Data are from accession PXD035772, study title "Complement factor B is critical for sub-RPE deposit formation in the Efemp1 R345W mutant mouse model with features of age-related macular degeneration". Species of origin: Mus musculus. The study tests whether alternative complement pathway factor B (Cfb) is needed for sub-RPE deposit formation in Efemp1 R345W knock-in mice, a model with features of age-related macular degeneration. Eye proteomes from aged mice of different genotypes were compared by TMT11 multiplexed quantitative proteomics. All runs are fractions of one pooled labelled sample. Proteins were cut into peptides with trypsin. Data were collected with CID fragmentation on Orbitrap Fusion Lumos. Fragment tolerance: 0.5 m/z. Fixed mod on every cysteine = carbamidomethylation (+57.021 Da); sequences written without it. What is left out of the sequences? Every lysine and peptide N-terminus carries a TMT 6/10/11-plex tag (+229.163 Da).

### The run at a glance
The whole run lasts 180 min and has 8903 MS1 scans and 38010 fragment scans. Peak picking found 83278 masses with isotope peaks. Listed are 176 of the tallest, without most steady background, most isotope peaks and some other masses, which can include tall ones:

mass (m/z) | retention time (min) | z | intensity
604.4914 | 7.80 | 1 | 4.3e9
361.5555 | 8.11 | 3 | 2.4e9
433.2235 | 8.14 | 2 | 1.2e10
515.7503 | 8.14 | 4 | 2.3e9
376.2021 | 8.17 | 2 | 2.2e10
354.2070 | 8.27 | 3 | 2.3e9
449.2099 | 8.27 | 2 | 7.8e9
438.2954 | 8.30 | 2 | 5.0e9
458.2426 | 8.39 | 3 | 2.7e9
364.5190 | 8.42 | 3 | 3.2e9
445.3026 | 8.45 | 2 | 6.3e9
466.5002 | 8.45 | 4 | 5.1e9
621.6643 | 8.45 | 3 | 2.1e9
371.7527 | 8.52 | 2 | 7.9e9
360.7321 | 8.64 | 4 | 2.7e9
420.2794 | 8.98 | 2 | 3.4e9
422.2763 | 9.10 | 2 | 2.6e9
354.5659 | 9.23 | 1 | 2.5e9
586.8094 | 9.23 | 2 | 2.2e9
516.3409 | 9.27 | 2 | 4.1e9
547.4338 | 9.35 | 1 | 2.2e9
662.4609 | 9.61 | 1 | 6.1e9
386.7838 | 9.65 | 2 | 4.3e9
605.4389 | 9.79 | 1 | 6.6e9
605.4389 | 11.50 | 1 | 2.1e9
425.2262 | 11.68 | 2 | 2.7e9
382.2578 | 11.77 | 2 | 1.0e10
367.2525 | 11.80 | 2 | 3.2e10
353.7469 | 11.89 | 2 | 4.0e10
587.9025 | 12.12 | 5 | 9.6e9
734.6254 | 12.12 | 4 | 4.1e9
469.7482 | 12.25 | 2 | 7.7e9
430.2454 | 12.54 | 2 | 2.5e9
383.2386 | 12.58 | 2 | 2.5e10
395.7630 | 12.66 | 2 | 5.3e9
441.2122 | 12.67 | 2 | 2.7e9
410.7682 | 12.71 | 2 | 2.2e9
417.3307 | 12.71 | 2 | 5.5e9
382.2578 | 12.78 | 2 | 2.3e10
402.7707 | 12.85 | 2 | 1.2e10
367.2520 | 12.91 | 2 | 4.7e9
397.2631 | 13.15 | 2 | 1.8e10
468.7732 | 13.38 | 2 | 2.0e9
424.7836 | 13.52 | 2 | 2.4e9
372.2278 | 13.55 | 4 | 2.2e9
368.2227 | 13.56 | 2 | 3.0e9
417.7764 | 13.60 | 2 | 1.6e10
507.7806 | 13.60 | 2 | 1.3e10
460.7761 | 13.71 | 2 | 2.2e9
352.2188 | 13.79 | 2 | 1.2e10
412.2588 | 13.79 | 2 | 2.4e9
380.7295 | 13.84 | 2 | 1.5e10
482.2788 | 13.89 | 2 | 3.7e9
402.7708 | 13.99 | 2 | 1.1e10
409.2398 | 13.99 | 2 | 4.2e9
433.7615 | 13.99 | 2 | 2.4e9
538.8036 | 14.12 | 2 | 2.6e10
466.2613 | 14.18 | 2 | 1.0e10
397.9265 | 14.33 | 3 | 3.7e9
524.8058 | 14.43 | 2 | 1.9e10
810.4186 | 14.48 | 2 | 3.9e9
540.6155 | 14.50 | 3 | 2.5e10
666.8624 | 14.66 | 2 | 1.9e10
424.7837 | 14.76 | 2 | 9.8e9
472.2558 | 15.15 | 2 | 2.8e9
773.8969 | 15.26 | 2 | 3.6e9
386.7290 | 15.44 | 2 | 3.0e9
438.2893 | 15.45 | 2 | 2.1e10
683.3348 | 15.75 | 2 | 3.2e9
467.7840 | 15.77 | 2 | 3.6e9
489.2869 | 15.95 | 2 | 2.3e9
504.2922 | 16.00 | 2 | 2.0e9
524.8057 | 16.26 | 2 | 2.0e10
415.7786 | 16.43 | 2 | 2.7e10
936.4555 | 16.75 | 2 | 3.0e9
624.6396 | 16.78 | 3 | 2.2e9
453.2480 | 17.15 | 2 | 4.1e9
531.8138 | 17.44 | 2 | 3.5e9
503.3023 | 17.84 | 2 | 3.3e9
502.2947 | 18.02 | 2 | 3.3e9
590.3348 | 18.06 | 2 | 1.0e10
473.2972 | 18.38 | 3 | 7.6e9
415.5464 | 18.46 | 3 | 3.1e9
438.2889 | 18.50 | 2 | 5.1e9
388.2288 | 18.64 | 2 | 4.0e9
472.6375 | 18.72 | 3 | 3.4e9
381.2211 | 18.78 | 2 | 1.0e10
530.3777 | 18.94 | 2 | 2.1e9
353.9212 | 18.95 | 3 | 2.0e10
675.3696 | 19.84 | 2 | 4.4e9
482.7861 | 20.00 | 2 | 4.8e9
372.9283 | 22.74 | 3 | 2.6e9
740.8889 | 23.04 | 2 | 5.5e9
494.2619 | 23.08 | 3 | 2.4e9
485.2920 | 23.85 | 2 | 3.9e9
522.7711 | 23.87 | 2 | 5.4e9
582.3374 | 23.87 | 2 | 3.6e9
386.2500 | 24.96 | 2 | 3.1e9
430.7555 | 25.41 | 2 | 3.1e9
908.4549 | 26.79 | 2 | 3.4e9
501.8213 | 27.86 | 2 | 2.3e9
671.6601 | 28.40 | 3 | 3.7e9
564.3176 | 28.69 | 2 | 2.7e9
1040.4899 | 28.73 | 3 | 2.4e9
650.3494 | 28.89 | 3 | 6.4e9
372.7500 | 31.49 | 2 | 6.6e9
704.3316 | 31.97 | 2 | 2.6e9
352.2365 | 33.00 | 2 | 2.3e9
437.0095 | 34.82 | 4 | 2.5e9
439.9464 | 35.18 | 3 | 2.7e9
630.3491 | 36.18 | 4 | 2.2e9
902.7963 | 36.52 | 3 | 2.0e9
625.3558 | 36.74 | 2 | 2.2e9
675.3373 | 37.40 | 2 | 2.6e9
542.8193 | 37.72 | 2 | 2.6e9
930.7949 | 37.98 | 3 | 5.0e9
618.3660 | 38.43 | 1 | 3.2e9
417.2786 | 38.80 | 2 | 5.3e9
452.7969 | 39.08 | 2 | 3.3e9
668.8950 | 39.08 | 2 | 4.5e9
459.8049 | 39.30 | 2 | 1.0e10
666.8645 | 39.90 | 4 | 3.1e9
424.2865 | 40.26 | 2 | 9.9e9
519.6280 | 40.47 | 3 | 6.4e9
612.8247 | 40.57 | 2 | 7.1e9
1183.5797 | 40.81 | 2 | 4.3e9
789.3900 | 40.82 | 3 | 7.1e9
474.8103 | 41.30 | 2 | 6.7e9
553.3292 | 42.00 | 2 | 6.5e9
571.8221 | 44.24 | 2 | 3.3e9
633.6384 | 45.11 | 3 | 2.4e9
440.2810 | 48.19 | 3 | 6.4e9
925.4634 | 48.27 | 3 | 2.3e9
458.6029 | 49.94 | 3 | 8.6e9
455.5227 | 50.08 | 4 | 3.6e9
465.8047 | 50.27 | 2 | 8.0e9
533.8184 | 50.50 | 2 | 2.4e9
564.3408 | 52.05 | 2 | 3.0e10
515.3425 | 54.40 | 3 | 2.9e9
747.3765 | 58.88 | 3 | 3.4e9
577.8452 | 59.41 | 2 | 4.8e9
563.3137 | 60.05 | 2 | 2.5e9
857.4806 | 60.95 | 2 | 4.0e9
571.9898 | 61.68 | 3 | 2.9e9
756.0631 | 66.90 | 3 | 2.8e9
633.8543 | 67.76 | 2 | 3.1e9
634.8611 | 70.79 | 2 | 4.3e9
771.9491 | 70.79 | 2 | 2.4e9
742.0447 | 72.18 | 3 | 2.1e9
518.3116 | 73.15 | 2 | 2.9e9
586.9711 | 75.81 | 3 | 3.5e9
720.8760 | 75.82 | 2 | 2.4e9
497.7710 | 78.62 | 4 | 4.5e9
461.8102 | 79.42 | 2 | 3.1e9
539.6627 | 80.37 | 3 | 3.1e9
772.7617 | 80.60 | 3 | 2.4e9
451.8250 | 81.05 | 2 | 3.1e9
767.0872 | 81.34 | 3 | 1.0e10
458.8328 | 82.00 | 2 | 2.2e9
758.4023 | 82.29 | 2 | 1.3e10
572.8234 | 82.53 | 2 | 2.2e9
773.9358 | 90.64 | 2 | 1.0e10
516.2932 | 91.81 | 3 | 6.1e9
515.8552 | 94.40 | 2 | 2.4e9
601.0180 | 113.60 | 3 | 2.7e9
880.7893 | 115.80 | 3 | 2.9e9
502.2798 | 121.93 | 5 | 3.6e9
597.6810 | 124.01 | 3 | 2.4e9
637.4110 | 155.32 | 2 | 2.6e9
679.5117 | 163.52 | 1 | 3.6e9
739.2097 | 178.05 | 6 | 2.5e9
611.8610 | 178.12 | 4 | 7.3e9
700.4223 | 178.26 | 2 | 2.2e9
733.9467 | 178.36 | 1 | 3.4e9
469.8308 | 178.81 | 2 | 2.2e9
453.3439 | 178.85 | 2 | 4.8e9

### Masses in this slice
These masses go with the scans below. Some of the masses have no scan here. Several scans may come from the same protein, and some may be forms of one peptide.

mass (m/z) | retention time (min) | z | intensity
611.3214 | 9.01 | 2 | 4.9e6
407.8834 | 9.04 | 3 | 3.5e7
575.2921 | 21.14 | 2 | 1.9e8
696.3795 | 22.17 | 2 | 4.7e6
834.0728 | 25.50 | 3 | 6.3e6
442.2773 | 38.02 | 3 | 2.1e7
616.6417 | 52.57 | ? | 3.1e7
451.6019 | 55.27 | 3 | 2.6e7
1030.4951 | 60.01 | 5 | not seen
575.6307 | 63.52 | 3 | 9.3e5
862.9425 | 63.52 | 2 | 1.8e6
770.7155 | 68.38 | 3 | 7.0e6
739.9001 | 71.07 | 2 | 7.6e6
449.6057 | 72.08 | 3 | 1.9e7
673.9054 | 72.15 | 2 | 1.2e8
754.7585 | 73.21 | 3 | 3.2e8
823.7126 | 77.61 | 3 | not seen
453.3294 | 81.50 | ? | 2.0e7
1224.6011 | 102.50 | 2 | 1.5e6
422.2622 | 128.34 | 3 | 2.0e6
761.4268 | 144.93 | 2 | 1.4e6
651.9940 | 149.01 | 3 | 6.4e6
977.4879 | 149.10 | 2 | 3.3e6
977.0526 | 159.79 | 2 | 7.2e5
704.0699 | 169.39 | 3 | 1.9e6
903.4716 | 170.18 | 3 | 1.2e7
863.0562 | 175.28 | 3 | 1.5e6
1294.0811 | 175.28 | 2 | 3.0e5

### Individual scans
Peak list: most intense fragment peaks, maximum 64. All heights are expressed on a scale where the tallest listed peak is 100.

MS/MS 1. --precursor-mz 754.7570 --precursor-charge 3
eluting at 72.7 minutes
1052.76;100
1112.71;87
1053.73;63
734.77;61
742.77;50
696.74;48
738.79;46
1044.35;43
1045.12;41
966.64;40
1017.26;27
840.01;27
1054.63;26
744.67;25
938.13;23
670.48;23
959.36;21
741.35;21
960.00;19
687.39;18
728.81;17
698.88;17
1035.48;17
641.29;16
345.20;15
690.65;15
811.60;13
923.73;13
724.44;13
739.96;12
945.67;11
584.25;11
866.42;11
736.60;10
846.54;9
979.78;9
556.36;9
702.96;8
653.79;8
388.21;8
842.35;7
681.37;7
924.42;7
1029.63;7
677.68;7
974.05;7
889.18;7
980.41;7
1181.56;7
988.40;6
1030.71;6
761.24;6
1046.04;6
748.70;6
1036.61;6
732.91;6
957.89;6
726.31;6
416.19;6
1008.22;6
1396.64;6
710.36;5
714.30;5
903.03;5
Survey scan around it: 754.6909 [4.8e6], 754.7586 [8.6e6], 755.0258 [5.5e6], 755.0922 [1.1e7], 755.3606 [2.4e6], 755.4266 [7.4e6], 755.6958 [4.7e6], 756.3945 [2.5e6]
Leading candidate: TGPVGPQGPSGKP(ox)GPEGLR
Match probability: 70%
Could also be: another sequence or form 30%
Fragment assignments:
345.20,y3
388.21,b2
556.36,a4
584.25,b4
641.29,b5
670.48,y11^2
698.88,y12^2
724.44,y7-NH3
741.35,y7
811.60,y14^2
840.01,y15^2
846.54,b14^2
866.42,b7
923.73,b8
938.13,y17^2
959.36,b16^2
966.64,y18^2
1035.48,b18-H2O^2
1044.35,b18^2
1396.64,y12

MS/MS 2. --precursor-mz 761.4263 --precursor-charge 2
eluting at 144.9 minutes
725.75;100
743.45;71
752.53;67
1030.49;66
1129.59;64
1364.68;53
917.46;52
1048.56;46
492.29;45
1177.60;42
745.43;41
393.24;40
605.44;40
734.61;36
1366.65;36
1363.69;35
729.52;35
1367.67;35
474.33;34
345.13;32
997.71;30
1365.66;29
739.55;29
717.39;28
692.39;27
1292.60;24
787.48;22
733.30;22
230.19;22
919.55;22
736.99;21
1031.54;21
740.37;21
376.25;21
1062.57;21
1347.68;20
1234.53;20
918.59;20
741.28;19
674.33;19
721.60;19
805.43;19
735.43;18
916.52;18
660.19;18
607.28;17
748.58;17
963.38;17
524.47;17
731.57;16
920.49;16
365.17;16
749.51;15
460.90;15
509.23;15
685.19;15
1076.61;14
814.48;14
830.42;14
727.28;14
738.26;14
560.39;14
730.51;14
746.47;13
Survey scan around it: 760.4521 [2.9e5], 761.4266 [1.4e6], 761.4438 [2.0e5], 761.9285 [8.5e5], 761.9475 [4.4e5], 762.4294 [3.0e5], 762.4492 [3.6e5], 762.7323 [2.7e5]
Leading candidate: YVLSINEEGLR
Match probability: 99%
Could also be: none
Fragment assignments:
345.13,y3
365.17,a1
393.24,b1
474.33,y4
492.29,b2
605.44,b3
674.33,b4-H2O
692.39,b4
717.39,y6
752.53,precursor-H2O^2
787.48,b5-H2O
805.43,b5
830.42,y7
917.46,y8
918.59,y8 13C
919.55,b6
920.49,b6 13C
1030.49,y9
1048.56,b7
1129.59,y10
1177.60,b8
1234.53,b9
1347.68,b10

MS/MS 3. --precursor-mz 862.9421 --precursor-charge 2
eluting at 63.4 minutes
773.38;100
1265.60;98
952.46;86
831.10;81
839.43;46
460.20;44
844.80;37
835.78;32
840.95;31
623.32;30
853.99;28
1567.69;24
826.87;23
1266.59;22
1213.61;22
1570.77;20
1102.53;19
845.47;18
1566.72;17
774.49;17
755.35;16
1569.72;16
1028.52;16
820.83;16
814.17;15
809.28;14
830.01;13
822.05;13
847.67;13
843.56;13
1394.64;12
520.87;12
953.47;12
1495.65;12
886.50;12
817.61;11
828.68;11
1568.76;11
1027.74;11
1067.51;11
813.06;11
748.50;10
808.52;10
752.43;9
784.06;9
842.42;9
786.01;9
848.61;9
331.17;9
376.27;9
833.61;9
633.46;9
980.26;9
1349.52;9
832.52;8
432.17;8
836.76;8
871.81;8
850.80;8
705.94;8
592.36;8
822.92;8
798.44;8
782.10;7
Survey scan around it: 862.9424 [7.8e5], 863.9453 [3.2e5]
Leading candidate: TEPTDISESCK
Match probability: 99%
Could also be: none
Fragment assignments:
331.17,b1
376.27,y1
432.17,a2
460.20,b2
623.32,y3
633.46,y9^2
752.43,y4
755.35,b5-H2O
773.38,b5
774.49,b5 13C
839.43,y5
853.99,precursor-H2O^2
886.50,b6
952.46,y6
953.47,y6 13C
1067.51,y7
1102.53,b8
1265.60,y9
1266.59,y9 13C
1349.52,b10
1394.64,y10

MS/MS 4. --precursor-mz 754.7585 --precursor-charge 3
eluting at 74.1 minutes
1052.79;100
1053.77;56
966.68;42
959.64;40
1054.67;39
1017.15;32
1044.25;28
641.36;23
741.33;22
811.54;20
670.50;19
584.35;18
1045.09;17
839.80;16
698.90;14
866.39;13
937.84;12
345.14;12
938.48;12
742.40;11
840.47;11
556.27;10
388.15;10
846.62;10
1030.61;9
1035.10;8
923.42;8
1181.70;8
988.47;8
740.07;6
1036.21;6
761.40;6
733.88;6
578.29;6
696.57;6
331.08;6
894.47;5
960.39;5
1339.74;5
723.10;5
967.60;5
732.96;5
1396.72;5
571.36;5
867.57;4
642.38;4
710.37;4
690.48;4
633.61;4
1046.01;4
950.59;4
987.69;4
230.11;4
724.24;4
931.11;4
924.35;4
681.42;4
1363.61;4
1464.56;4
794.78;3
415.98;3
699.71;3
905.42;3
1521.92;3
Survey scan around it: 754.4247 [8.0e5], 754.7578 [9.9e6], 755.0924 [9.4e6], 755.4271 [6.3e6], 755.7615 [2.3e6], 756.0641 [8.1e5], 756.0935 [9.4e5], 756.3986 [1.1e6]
Leading candidate: TGPVGPQGPSGKP(ox)GPEGLR
Match probability: 75%
Could also be: another sequence or form 25%
Fragment assignments:
331.08,b1
345.14,y3
388.15,b2
556.27,a4
571.36,y5
578.29,y9^2
584.35,b4
641.36,b5
642.38,b5 13C
670.50,y11^2
698.90,y12^2
710.37,a6
741.33,y7
742.40,y7 13C
761.40,b12^2
811.54,y14^2
839.80,y15^2
846.62,b14^2
866.39,b7
867.57,b7 13C
905.42,b8-H2O
923.42,b8
924.35,b8 13C
937.84,y17^2
950.59,b16-H2O^2
959.64,b16^2
966.68,y18^2
988.47,b17^2
1339.74,y11
1396.72,y12
1521.92,b12

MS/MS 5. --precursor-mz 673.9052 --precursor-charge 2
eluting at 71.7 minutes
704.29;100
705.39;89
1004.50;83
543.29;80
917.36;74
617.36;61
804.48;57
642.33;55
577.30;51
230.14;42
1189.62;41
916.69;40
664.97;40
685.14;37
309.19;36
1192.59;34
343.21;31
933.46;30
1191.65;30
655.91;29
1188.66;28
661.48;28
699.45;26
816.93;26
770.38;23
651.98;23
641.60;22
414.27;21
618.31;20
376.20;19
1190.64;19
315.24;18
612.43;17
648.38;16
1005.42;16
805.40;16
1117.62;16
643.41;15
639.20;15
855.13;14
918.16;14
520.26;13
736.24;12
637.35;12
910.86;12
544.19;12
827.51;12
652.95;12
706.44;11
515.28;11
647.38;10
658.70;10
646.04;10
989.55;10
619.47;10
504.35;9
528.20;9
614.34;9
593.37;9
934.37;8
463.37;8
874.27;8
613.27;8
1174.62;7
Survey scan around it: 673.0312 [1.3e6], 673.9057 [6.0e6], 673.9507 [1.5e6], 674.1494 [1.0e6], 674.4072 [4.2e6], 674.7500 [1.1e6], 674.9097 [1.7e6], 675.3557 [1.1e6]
Leading candidate: IAEVGAGGSK
Match probability: 99%
Could also be: none
Fragment assignments:
315.24,a1
343.21,b1
376.20,y1
414.27,b2
463.37,y2
515.28,a3
520.26,y3
543.29,b3
544.19,b3 13C
577.30,y4
614.34,a4
642.33,b4
643.41,b4 13C
648.38,y5
664.97,precursor-H2O^2
699.45,b5
705.39,y6
706.44,y6 13C
770.38,b6
804.48,y7
805.40,y7 13C
827.51,b7
933.46,y8
934.37,y8 13C
1004.50,y9
1005.42,y9 13C

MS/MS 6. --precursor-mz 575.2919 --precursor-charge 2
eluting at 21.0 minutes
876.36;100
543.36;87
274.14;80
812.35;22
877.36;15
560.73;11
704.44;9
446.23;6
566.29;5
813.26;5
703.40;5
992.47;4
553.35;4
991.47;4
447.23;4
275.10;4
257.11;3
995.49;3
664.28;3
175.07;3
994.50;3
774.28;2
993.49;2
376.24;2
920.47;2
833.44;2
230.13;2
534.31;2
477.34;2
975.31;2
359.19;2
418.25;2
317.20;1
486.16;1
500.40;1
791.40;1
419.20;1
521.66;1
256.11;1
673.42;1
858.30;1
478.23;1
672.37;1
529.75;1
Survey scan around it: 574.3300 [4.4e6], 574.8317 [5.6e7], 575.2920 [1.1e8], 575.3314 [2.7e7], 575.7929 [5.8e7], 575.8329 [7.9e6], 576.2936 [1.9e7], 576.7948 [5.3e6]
Leading candidate: EM(ox)GTPDVR
Match probability: 55%
Could also be: another sequence or form 45%
Fragment assignments:
175.07,y1
257.11,y2-NH3
274.14,y2
566.29,precursor-H2O^2
664.28,b4
774.28,y7-NH3
876.36,b6
877.36,b6 13C

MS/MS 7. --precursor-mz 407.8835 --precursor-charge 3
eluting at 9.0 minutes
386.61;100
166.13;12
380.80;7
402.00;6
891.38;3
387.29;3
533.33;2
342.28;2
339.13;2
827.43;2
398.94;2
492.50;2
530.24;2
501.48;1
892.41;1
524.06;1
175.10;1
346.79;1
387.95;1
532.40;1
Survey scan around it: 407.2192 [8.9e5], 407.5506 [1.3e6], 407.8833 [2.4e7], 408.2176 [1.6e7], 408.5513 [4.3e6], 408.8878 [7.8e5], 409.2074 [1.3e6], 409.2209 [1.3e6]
Leading candidate: YHM(ox)VDRR
Match probability: 90%
Could also be: none
Fragment assignments:
166.13,y2^2
339.13,b3^2
402.00,precursor-H2O^3
891.38,b5
892.41,b5 13C

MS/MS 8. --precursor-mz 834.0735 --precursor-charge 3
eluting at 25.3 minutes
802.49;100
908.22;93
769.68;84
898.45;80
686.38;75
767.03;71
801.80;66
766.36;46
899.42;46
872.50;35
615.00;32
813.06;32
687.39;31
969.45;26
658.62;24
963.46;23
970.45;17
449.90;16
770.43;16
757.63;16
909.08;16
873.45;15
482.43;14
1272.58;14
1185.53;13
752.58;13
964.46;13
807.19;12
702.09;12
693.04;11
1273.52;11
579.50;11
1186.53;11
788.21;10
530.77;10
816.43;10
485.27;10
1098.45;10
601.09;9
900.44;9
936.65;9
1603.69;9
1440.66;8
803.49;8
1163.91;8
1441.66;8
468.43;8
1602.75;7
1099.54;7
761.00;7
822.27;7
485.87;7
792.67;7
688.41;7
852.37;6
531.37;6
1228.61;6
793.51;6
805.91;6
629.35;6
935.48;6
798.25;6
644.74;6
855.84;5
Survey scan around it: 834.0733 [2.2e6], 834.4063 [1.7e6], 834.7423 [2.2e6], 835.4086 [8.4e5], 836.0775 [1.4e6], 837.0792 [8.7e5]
Leading candidate: RASTASCPPASSEAPDGPTNAAR
Match probability: 99%
Could also be: none
Fragment assignments:
449.90,y9^2
482.43,b7^2
485.27,y10^2
530.77,b8^2
579.50,b9^2
615.00,b10^2
629.35,y6
658.62,b11^2
686.38,y7
687.39,y7 13C
693.04,b12-H2O^2
702.09,b12^2
766.36,b13^2
769.68,y16^2
801.80,b14^2
803.49,b6
898.45,y9
899.42,y9 13C
908.22,b16^2
935.48,a7
936.65,b17^2
963.46,b7
964.46,b7 13C
969.45,y10
970.45,y10 13C
1098.45,y11
1099.54,y11 13C
1185.53,y12
1186.53,y12 13C
1228.61,b10
1272.58,y13
1273.52,y13 13C
1440.66,y15
1441.66,y15 13C
1602.75,b14
1603.69,b14 13C

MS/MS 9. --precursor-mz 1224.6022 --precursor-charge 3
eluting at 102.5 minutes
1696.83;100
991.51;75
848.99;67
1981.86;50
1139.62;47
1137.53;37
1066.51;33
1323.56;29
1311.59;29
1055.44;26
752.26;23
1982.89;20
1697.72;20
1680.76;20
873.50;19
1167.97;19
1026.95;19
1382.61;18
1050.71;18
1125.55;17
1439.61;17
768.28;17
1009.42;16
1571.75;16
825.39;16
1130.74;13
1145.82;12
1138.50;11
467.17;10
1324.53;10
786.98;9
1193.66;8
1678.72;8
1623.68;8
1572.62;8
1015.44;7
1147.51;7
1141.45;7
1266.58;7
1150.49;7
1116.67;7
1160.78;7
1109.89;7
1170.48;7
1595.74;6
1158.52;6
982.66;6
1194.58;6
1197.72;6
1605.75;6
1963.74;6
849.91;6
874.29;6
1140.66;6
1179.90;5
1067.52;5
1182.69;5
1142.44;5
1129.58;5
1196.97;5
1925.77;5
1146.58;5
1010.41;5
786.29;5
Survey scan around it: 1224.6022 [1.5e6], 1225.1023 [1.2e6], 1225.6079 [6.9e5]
Leading candidate: LITSFLELHRLESPSERSQSSDSEPDGPGGQS
Match probability: 55%
Could also be: SSTEARPGTSTAGTPDGPEAPPGPDASPDASFGK isolated at M+1 5%; another sequence or form 40%
The fragments do not clearly separate these candidates.
Fragment assignments, assuming the first:
786.98,y16-H2O^2
825.39,y9-H2O
1311.59,y25-NH3^2 or y25-H2O^2
1439.61,b10

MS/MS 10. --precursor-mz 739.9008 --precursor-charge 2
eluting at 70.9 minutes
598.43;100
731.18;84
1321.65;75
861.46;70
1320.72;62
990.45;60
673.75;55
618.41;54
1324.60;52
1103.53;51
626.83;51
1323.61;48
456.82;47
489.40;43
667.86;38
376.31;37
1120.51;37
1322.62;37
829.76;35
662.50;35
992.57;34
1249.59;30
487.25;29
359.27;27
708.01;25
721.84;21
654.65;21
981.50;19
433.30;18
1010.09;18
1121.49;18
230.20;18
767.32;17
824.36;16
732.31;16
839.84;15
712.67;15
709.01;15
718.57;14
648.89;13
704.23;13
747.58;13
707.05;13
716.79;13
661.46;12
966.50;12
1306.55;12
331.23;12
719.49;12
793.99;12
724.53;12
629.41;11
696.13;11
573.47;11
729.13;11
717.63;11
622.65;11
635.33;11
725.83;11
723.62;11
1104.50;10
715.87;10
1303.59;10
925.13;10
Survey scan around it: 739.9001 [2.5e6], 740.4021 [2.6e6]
Leading candidate: EQMNEELK
Match probability: 99%
Could also be: none
Fragment assignments:
331.23,a1
359.27,b1
376.31,y1
487.25,b2
489.40,y2
618.41,y3
731.18,precursor-H2O^2
747.58,y4
861.46,y5 or b5
990.45,b6
992.57,y6
1103.53,b7
1104.50,b7 13C
1120.51,y7
1121.49,y7 13C

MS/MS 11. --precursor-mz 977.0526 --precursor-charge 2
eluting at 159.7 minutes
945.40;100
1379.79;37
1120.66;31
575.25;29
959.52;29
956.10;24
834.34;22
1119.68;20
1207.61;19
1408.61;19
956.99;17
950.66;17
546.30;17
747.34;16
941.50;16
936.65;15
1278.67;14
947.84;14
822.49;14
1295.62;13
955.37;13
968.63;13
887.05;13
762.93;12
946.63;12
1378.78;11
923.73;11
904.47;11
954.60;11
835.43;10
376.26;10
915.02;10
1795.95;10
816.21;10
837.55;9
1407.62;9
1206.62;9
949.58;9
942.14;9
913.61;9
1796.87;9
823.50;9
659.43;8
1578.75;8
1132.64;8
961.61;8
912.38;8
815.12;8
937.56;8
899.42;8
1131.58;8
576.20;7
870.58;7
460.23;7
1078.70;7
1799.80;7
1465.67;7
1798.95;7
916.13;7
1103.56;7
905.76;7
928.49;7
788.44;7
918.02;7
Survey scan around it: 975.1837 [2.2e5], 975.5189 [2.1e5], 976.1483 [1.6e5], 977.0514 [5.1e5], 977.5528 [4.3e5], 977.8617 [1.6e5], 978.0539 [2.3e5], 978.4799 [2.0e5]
Leading candidate: TEDTASPSIYIGLK
Match probability: 99%
Could also be: none
Fragment assignments:
376.26,y1
460.23,b2
546.30,y3
575.25,b3
576.20,b3 13C
659.43,y4
747.34,b5
816.21,b6-H2O
822.49,y5
823.50,y5 13C
834.34,b6
835.43,b6 13C
1103.56,a9
1119.68,y8
1131.58,b9
1206.62,y9
1378.78,y11
1407.62,b11

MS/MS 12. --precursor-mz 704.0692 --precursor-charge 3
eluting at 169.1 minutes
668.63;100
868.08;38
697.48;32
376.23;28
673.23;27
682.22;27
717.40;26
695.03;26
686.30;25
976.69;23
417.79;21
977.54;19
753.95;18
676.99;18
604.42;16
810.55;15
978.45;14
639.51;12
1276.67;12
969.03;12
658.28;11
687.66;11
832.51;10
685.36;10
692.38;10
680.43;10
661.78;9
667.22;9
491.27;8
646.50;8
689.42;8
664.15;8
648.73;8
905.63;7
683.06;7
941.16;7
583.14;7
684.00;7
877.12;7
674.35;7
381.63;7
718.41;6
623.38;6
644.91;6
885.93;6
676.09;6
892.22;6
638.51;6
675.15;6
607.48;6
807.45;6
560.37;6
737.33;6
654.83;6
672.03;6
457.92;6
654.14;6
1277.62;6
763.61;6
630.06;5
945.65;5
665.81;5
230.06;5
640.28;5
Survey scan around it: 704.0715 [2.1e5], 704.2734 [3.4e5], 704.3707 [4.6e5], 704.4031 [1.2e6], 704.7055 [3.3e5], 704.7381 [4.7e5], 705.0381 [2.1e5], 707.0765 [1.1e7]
Leading candidate: AYVRDPYALDLIDK
Match probability: 99%
Could also be: none
Fragment assignments:
376.23,y1
417.79,b5^2
491.27,y2
604.42,y3
697.48,b10^2
717.40,y4
718.41,y4 13C
753.95,b11^2
810.55,b12^2
832.51,y5
868.08,b13^2
905.63,y13^2
945.65,y6
1276.67,y9
1277.62,y9 13C

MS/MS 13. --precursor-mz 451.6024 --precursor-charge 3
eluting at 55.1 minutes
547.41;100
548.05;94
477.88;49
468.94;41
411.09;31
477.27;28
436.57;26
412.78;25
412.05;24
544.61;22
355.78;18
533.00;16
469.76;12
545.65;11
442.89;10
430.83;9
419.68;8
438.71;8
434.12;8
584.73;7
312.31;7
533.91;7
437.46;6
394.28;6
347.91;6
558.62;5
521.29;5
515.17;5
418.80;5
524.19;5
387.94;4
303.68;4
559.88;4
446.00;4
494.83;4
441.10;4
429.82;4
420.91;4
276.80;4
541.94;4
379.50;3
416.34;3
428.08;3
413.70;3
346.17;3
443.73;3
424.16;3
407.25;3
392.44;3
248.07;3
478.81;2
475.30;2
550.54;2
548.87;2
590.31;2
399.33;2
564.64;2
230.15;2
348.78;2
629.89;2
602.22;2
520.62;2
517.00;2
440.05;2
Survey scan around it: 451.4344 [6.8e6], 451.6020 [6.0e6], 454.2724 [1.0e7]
Leading candidate: unknown

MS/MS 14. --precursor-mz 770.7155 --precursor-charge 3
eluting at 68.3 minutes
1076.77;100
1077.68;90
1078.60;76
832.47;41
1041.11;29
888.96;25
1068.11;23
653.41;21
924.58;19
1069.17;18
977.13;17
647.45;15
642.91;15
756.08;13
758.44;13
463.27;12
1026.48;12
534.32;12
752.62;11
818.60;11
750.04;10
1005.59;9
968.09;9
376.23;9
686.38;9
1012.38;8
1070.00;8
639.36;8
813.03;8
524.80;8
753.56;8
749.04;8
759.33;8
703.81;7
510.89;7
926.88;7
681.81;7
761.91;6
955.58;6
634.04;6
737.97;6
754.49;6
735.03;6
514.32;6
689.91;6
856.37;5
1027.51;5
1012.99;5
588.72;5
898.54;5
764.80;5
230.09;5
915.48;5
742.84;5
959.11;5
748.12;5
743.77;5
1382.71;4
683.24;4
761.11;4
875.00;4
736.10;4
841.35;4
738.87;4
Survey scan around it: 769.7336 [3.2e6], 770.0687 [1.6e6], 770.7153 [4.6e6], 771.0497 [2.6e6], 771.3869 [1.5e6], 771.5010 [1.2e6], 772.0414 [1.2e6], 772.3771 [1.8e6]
Leading candidate: GGGGGGGGPGGEQETQELASK, carrying a sodium ion in place of a proton (+21.982 Da) at an undetermined site
Match probability: 90%
Could also be: none
Fragment assignments:
376.23,y1
463.27,y2
534.32,y3
642.91,y9^2
647.45,y4
653.41,b14^2
686.38,b8
703.81,b15^2
758.44,y5-H2O
759.33,y5-H2O 13C
813.03,y13^2
832.47,b17^2
841.35,y14^2
888.96,b18^2
898.54,y16^2
915.48,b19-H2O^2
924.58,b19^2
926.88,y17^2
955.58,y18^2
959.11,b20-H2O^2
968.09,b20^2
1005.59,y7
1012.38,y20^2
1026.48,b12
1027.51,b12 13C

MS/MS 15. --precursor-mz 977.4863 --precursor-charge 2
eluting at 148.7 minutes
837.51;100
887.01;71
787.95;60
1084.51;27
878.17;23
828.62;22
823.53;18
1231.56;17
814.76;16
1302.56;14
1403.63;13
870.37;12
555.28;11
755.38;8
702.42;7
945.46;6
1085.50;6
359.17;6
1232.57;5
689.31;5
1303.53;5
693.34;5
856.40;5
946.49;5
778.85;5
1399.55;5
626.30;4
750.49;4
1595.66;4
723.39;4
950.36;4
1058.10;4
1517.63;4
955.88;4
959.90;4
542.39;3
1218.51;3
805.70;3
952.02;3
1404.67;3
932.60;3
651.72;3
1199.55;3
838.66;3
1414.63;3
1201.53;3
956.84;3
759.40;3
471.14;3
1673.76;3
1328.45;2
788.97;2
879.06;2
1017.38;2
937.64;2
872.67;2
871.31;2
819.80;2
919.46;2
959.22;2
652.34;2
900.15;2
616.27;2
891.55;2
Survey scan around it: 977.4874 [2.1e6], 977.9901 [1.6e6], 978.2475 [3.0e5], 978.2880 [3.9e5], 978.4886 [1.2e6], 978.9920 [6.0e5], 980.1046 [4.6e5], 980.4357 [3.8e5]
Leading candidate: EPVAETDIM(ox)ATNGVVY
Match probability: 99%
Could also be: none
Fragment assignments:
359.17,b1
555.28,b3
626.30,b4
652.34,y6
723.39,y7
755.38,b5
856.40,b6
870.37,y8
871.31,y8 13C
1084.51,b8
1085.50,b8 13C
1199.55,y11
1231.56,b9
1232.57,b9 13C
1302.56,b10
1303.53,b10 13C
1399.55,y13
1403.63,b11
1404.67,b11 13C
1517.63,b12
1595.66,y15
1673.76,b14

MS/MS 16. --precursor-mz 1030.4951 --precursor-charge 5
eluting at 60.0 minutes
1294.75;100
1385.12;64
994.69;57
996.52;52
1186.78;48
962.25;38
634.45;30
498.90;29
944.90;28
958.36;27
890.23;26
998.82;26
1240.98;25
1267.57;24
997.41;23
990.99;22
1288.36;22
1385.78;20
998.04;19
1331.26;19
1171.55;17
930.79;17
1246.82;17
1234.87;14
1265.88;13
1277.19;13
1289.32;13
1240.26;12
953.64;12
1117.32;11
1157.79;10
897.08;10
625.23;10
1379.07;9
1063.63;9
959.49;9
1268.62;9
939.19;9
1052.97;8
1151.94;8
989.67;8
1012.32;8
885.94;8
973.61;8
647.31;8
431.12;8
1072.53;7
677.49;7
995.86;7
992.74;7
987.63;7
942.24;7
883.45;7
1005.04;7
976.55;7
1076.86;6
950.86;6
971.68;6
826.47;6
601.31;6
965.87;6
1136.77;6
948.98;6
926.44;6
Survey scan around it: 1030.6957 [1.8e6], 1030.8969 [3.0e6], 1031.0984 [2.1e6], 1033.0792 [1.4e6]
Leading candidate: unidentified

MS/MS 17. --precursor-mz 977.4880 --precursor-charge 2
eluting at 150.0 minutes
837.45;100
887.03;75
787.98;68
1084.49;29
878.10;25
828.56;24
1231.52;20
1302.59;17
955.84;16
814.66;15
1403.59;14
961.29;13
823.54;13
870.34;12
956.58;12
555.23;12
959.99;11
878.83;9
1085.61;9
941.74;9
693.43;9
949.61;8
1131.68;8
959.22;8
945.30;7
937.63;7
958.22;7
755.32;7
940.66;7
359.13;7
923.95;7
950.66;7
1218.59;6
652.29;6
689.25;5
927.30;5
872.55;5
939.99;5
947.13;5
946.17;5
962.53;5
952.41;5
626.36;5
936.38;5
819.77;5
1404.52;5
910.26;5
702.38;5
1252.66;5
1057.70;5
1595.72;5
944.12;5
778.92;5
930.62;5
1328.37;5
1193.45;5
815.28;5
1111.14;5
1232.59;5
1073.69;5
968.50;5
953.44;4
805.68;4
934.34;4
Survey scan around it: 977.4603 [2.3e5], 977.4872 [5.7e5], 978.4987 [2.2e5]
The same precursor as scan 15. Shared peaks include scan 15's b5, b8, b9, b10, b11, y6, y8 and y15.
Leading candidate: EPVAETDIM(ox)ATNGVVY
Match probability: 90%
Could also be: none
Fragment assignments:
359.13,b1
555.23,b3
626.36,b4
652.29,y6
755.32,b5
870.34,y8
968.50,precursor-H2O^2
1084.49,b8
1085.61,b8 13C
1231.52,b9
1232.59,b9 13C
1302.59,b10
1403.59,b11
1404.52,b11 13C
1595.72,y15

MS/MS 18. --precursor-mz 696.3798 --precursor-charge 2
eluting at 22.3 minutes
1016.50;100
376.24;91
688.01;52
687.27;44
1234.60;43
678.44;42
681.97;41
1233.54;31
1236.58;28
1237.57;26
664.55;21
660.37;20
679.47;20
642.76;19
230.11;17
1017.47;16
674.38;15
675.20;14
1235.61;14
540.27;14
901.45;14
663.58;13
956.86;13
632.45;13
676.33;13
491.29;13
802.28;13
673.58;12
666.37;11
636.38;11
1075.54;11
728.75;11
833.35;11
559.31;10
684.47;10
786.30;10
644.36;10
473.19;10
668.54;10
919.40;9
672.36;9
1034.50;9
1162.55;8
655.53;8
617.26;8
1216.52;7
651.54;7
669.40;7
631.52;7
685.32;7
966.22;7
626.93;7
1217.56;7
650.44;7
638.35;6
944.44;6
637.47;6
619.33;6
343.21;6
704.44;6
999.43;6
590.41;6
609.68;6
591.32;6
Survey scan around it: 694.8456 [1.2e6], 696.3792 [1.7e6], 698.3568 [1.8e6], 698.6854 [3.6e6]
Leading candidate: SNQENVDK
Match probability: 99%
Could also be: none
Fragment assignments:
376.24,y1
473.19,y2-H2O
491.29,y2
559.31,b3
590.41,y3
660.37,a4
687.27,precursor-H2O^2
704.44,y4
802.28,b5
833.35,y5
901.45,b6
944.44,y6-NH3
999.43,b7-NH3
1016.50,b7
1017.47,b7 13C
1075.54,y7

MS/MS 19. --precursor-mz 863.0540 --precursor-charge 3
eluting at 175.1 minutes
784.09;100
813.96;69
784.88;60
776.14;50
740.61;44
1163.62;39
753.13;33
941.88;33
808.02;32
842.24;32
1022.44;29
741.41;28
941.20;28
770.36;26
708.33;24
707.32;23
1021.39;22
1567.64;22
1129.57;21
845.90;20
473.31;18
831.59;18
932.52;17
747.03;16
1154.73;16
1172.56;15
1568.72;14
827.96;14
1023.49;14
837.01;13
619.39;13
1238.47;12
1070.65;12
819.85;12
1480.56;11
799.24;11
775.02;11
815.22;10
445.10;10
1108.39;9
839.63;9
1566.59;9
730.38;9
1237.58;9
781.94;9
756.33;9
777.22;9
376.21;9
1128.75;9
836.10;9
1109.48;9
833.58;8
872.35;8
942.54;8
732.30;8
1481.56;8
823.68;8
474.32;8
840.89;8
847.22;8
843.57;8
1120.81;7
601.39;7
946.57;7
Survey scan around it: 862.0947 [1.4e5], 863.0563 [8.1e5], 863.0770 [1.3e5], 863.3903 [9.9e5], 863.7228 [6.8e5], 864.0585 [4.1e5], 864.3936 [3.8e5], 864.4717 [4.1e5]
Leading candidate: EELETCM(ox)VNQSPGCPDYSIL
Match probability: 85%
Could also be: another sequence or form 15%
Fragment assignments:
601.39,b3
707.32,y6
730.38,b4
740.61,b10^2
775.02,b11-H2O^2
784.09,b11^2
823.68,b12-H2O^2
831.59,b5
941.20,b14^2
1021.39,y9
1108.39,y10
1128.75,b17^2
1237.58,b8
1566.59,b11

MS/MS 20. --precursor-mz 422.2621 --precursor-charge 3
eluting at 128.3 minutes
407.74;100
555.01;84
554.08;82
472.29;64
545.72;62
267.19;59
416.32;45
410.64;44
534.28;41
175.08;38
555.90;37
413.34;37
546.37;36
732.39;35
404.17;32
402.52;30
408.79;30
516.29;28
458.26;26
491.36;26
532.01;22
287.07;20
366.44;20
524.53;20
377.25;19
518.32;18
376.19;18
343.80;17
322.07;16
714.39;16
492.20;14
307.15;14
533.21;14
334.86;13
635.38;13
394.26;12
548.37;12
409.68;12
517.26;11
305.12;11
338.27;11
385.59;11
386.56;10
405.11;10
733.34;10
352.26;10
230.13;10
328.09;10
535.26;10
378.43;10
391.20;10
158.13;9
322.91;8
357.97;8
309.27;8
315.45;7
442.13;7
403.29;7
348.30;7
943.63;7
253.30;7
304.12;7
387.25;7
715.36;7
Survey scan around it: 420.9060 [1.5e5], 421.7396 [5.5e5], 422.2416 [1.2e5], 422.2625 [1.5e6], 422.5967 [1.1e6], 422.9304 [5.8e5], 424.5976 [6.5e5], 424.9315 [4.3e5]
Leading candidate: FRPTLVFR
Match probability: 99%
Could also be: none
Fragment assignments:
158.13,y1-NH3
175.08,y1
267.19,b2^2
304.12,y2-H2O
305.12,y2-NH3
309.27,y5-H2O^2
322.07,y2
366.44,b4^2
377.25,b1
416.32,precursor-H2O^3
472.29,b6^2
516.29,b2-NH3
517.26,b2-NH3 13C
534.28,y4
535.26,y4 13C
545.72,b7^2
635.38,y5
732.39,y6
733.34,y6 13C
943.63,b6

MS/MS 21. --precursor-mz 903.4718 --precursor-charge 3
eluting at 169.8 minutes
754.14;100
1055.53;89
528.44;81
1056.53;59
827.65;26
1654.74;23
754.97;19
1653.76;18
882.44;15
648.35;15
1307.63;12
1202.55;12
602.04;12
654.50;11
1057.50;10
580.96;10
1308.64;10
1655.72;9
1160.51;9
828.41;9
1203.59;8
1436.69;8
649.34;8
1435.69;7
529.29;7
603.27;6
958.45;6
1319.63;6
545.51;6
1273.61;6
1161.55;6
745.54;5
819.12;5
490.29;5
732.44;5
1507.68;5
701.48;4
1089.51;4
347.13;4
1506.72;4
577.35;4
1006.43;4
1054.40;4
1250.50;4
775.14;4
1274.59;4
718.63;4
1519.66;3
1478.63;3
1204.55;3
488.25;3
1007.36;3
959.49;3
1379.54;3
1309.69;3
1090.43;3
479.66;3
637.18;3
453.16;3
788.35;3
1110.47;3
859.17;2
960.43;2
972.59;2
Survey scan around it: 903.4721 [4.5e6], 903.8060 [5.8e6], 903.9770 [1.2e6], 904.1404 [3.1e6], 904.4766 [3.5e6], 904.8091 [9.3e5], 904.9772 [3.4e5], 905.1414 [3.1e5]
Leading candidate: TVFAPTNEAFQAM(ox)PPEELNK
Match probability: 99%
Could also be: none
Fragment assignments:
490.29,y2
528.44,y7^2
577.35,b3
580.96,b9^2
602.04,y8^2
648.35,b4
649.34,b4 13C
654.50,b10^2
701.48,y10^2
732.44,y4
754.14,b12^2
775.14,y11^2
827.65,b13^2
958.45,y6
959.49,y6 13C
1055.53,y7
1056.53,y7 13C
1089.51,b8
1090.43,b8 13C
1160.51,b9
1161.55,b9 13C
1202.55,y8
1203.59,y8 13C
1273.61,y9
1274.59,y9 13C
1307.63,b10
1308.64,b10 13C
1435.69,b11
1436.69,b11 13C
1506.72,b12
1507.68,b12 13C
1653.76,b13
1654.74,b13 13C

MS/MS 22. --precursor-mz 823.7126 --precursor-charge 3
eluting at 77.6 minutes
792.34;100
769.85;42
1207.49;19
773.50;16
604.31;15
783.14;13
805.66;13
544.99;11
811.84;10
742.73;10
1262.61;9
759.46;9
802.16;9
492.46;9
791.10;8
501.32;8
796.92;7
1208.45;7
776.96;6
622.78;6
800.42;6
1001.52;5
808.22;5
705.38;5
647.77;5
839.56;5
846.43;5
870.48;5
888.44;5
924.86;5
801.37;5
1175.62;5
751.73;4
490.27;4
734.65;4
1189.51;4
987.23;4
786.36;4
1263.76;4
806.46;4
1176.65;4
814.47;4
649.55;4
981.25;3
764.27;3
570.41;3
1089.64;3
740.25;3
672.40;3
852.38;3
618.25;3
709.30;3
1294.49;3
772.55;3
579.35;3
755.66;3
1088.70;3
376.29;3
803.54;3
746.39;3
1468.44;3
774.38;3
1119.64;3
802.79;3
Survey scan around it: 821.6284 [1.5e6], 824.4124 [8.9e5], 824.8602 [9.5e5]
Leading candidate: TDLANGSLSSSPEEM(ox)SGAEEGR
Match probability: 99%
Could also be: none
Fragment assignments:
490.27,y4
544.99,b9^2
604.31,y11^2
618.25,y6
647.77,y12^2
705.38,y7
773.50,a6
783.14,y15-NH3^2 or b6-H2O
852.38,y8
870.48,b7-H2O
888.44,b7
1001.52,b8
1088.70,b9
1119.64,b20^2
1175.62,b10
1176.65,b10 13C
1207.49,y11
1208.45,y11 13C
1262.61,b11
1263.76,b11 13C
1294.49,y12
1468.44,y14

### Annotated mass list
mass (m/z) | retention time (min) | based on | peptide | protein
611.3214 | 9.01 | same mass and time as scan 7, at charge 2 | YHM(ox)VDRR | Tgfbi
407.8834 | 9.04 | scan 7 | YHM(ox)VDRR | Tgfbi
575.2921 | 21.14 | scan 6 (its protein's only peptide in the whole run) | EM(ox)GTPDVR (uncertain) | Rpl31, if the peptide is right (rests on one peptide)
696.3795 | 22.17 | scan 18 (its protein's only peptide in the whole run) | SNQENVDK | Mtus1 (rests on one peptide)
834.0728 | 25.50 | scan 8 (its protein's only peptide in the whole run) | RASTASCPPASSEAPDGPTNAAR | Pitpnm1 (rests on one peptide)
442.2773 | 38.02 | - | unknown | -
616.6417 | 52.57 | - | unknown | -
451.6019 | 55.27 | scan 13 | unknown | -
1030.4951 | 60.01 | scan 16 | unknown | -
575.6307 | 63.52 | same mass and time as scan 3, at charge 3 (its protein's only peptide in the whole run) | TEPTDISESCK | Trim33 (rests on one peptide)
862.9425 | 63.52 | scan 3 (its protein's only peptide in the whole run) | TEPTDISESCK | Trim33 (rests on one peptide)
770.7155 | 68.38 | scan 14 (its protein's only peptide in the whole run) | GGGGGGGGPGGEQETQELASK and a sodium ion in place of a proton (+21.982 Da), position not fixed by the fragments | Purb (rests on one peptide)
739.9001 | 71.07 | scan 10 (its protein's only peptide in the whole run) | EQMNEELK | Kcnb1 (rests on one peptide)
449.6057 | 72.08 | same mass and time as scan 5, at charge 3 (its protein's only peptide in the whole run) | IAEVGAGGSK | Purb (rests on one peptide)
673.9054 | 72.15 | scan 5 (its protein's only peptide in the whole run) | IAEVGAGGSK | Purb (rests on one peptide)
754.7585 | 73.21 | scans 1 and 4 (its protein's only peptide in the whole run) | TGPVGPQGPSGKP(ox)GPEGLR (uncertain) | Col11a1, if the peptide is right (rests on one peptide)
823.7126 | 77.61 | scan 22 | TDLANGSLSSSPEEM(ox)SGAEEGR | Dcaf8
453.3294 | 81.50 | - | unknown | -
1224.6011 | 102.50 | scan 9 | LITSFLELHRLESPSERSQSSDSEPDGPGGQS (uncertain) | -
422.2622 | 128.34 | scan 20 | FRPTLVFR | Abat
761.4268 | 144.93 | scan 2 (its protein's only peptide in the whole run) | YVLSINEEGLR | Sec14l1 (rests on one peptide)
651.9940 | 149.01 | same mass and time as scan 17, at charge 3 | EPVAETDIM(ox)ATNGVVY | Tgfbi
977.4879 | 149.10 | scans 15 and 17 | EPVAETDIM(ox)ATNGVVY | Tgfbi
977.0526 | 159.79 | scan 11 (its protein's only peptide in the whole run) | TEDTASPSIYIGLK | Trim16 (rests on one peptide)
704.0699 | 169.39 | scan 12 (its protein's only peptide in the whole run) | AYVRDPYALDLIDK | Cdk9 (rests on one peptide)
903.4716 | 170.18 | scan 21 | TVFAPTNEAFQAM(ox)PPEELNK | Tgfbi
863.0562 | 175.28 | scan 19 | EELETCM(ox)VNQSPGCPDYSIL | Abat
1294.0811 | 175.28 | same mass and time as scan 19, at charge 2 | EELETCM(ox)VNQSPGCPDYSIL | Abat

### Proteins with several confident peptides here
- Scans 5 and 14: 2 peptides of Transcriptional regulator protein Pur-beta (Purb, O35295). These scans cover residues 29-49 and 73-82 of its 324 residues.
- Scans 7, 15, 17 and 21: 3 peptides of Transforming growth factor-beta-induced protein ig-h3 (Tgfbi, P82198). These scans cover residues 173-179, 538-557 and 611-626 of its 683 residues.
- Scans 19 and 20: 2 peptides of 4-aminobutyrate aminotransferase, mitochondrial (Abat, P61922). These scans cover residues 192-211 and 474-481 of its 500 residues.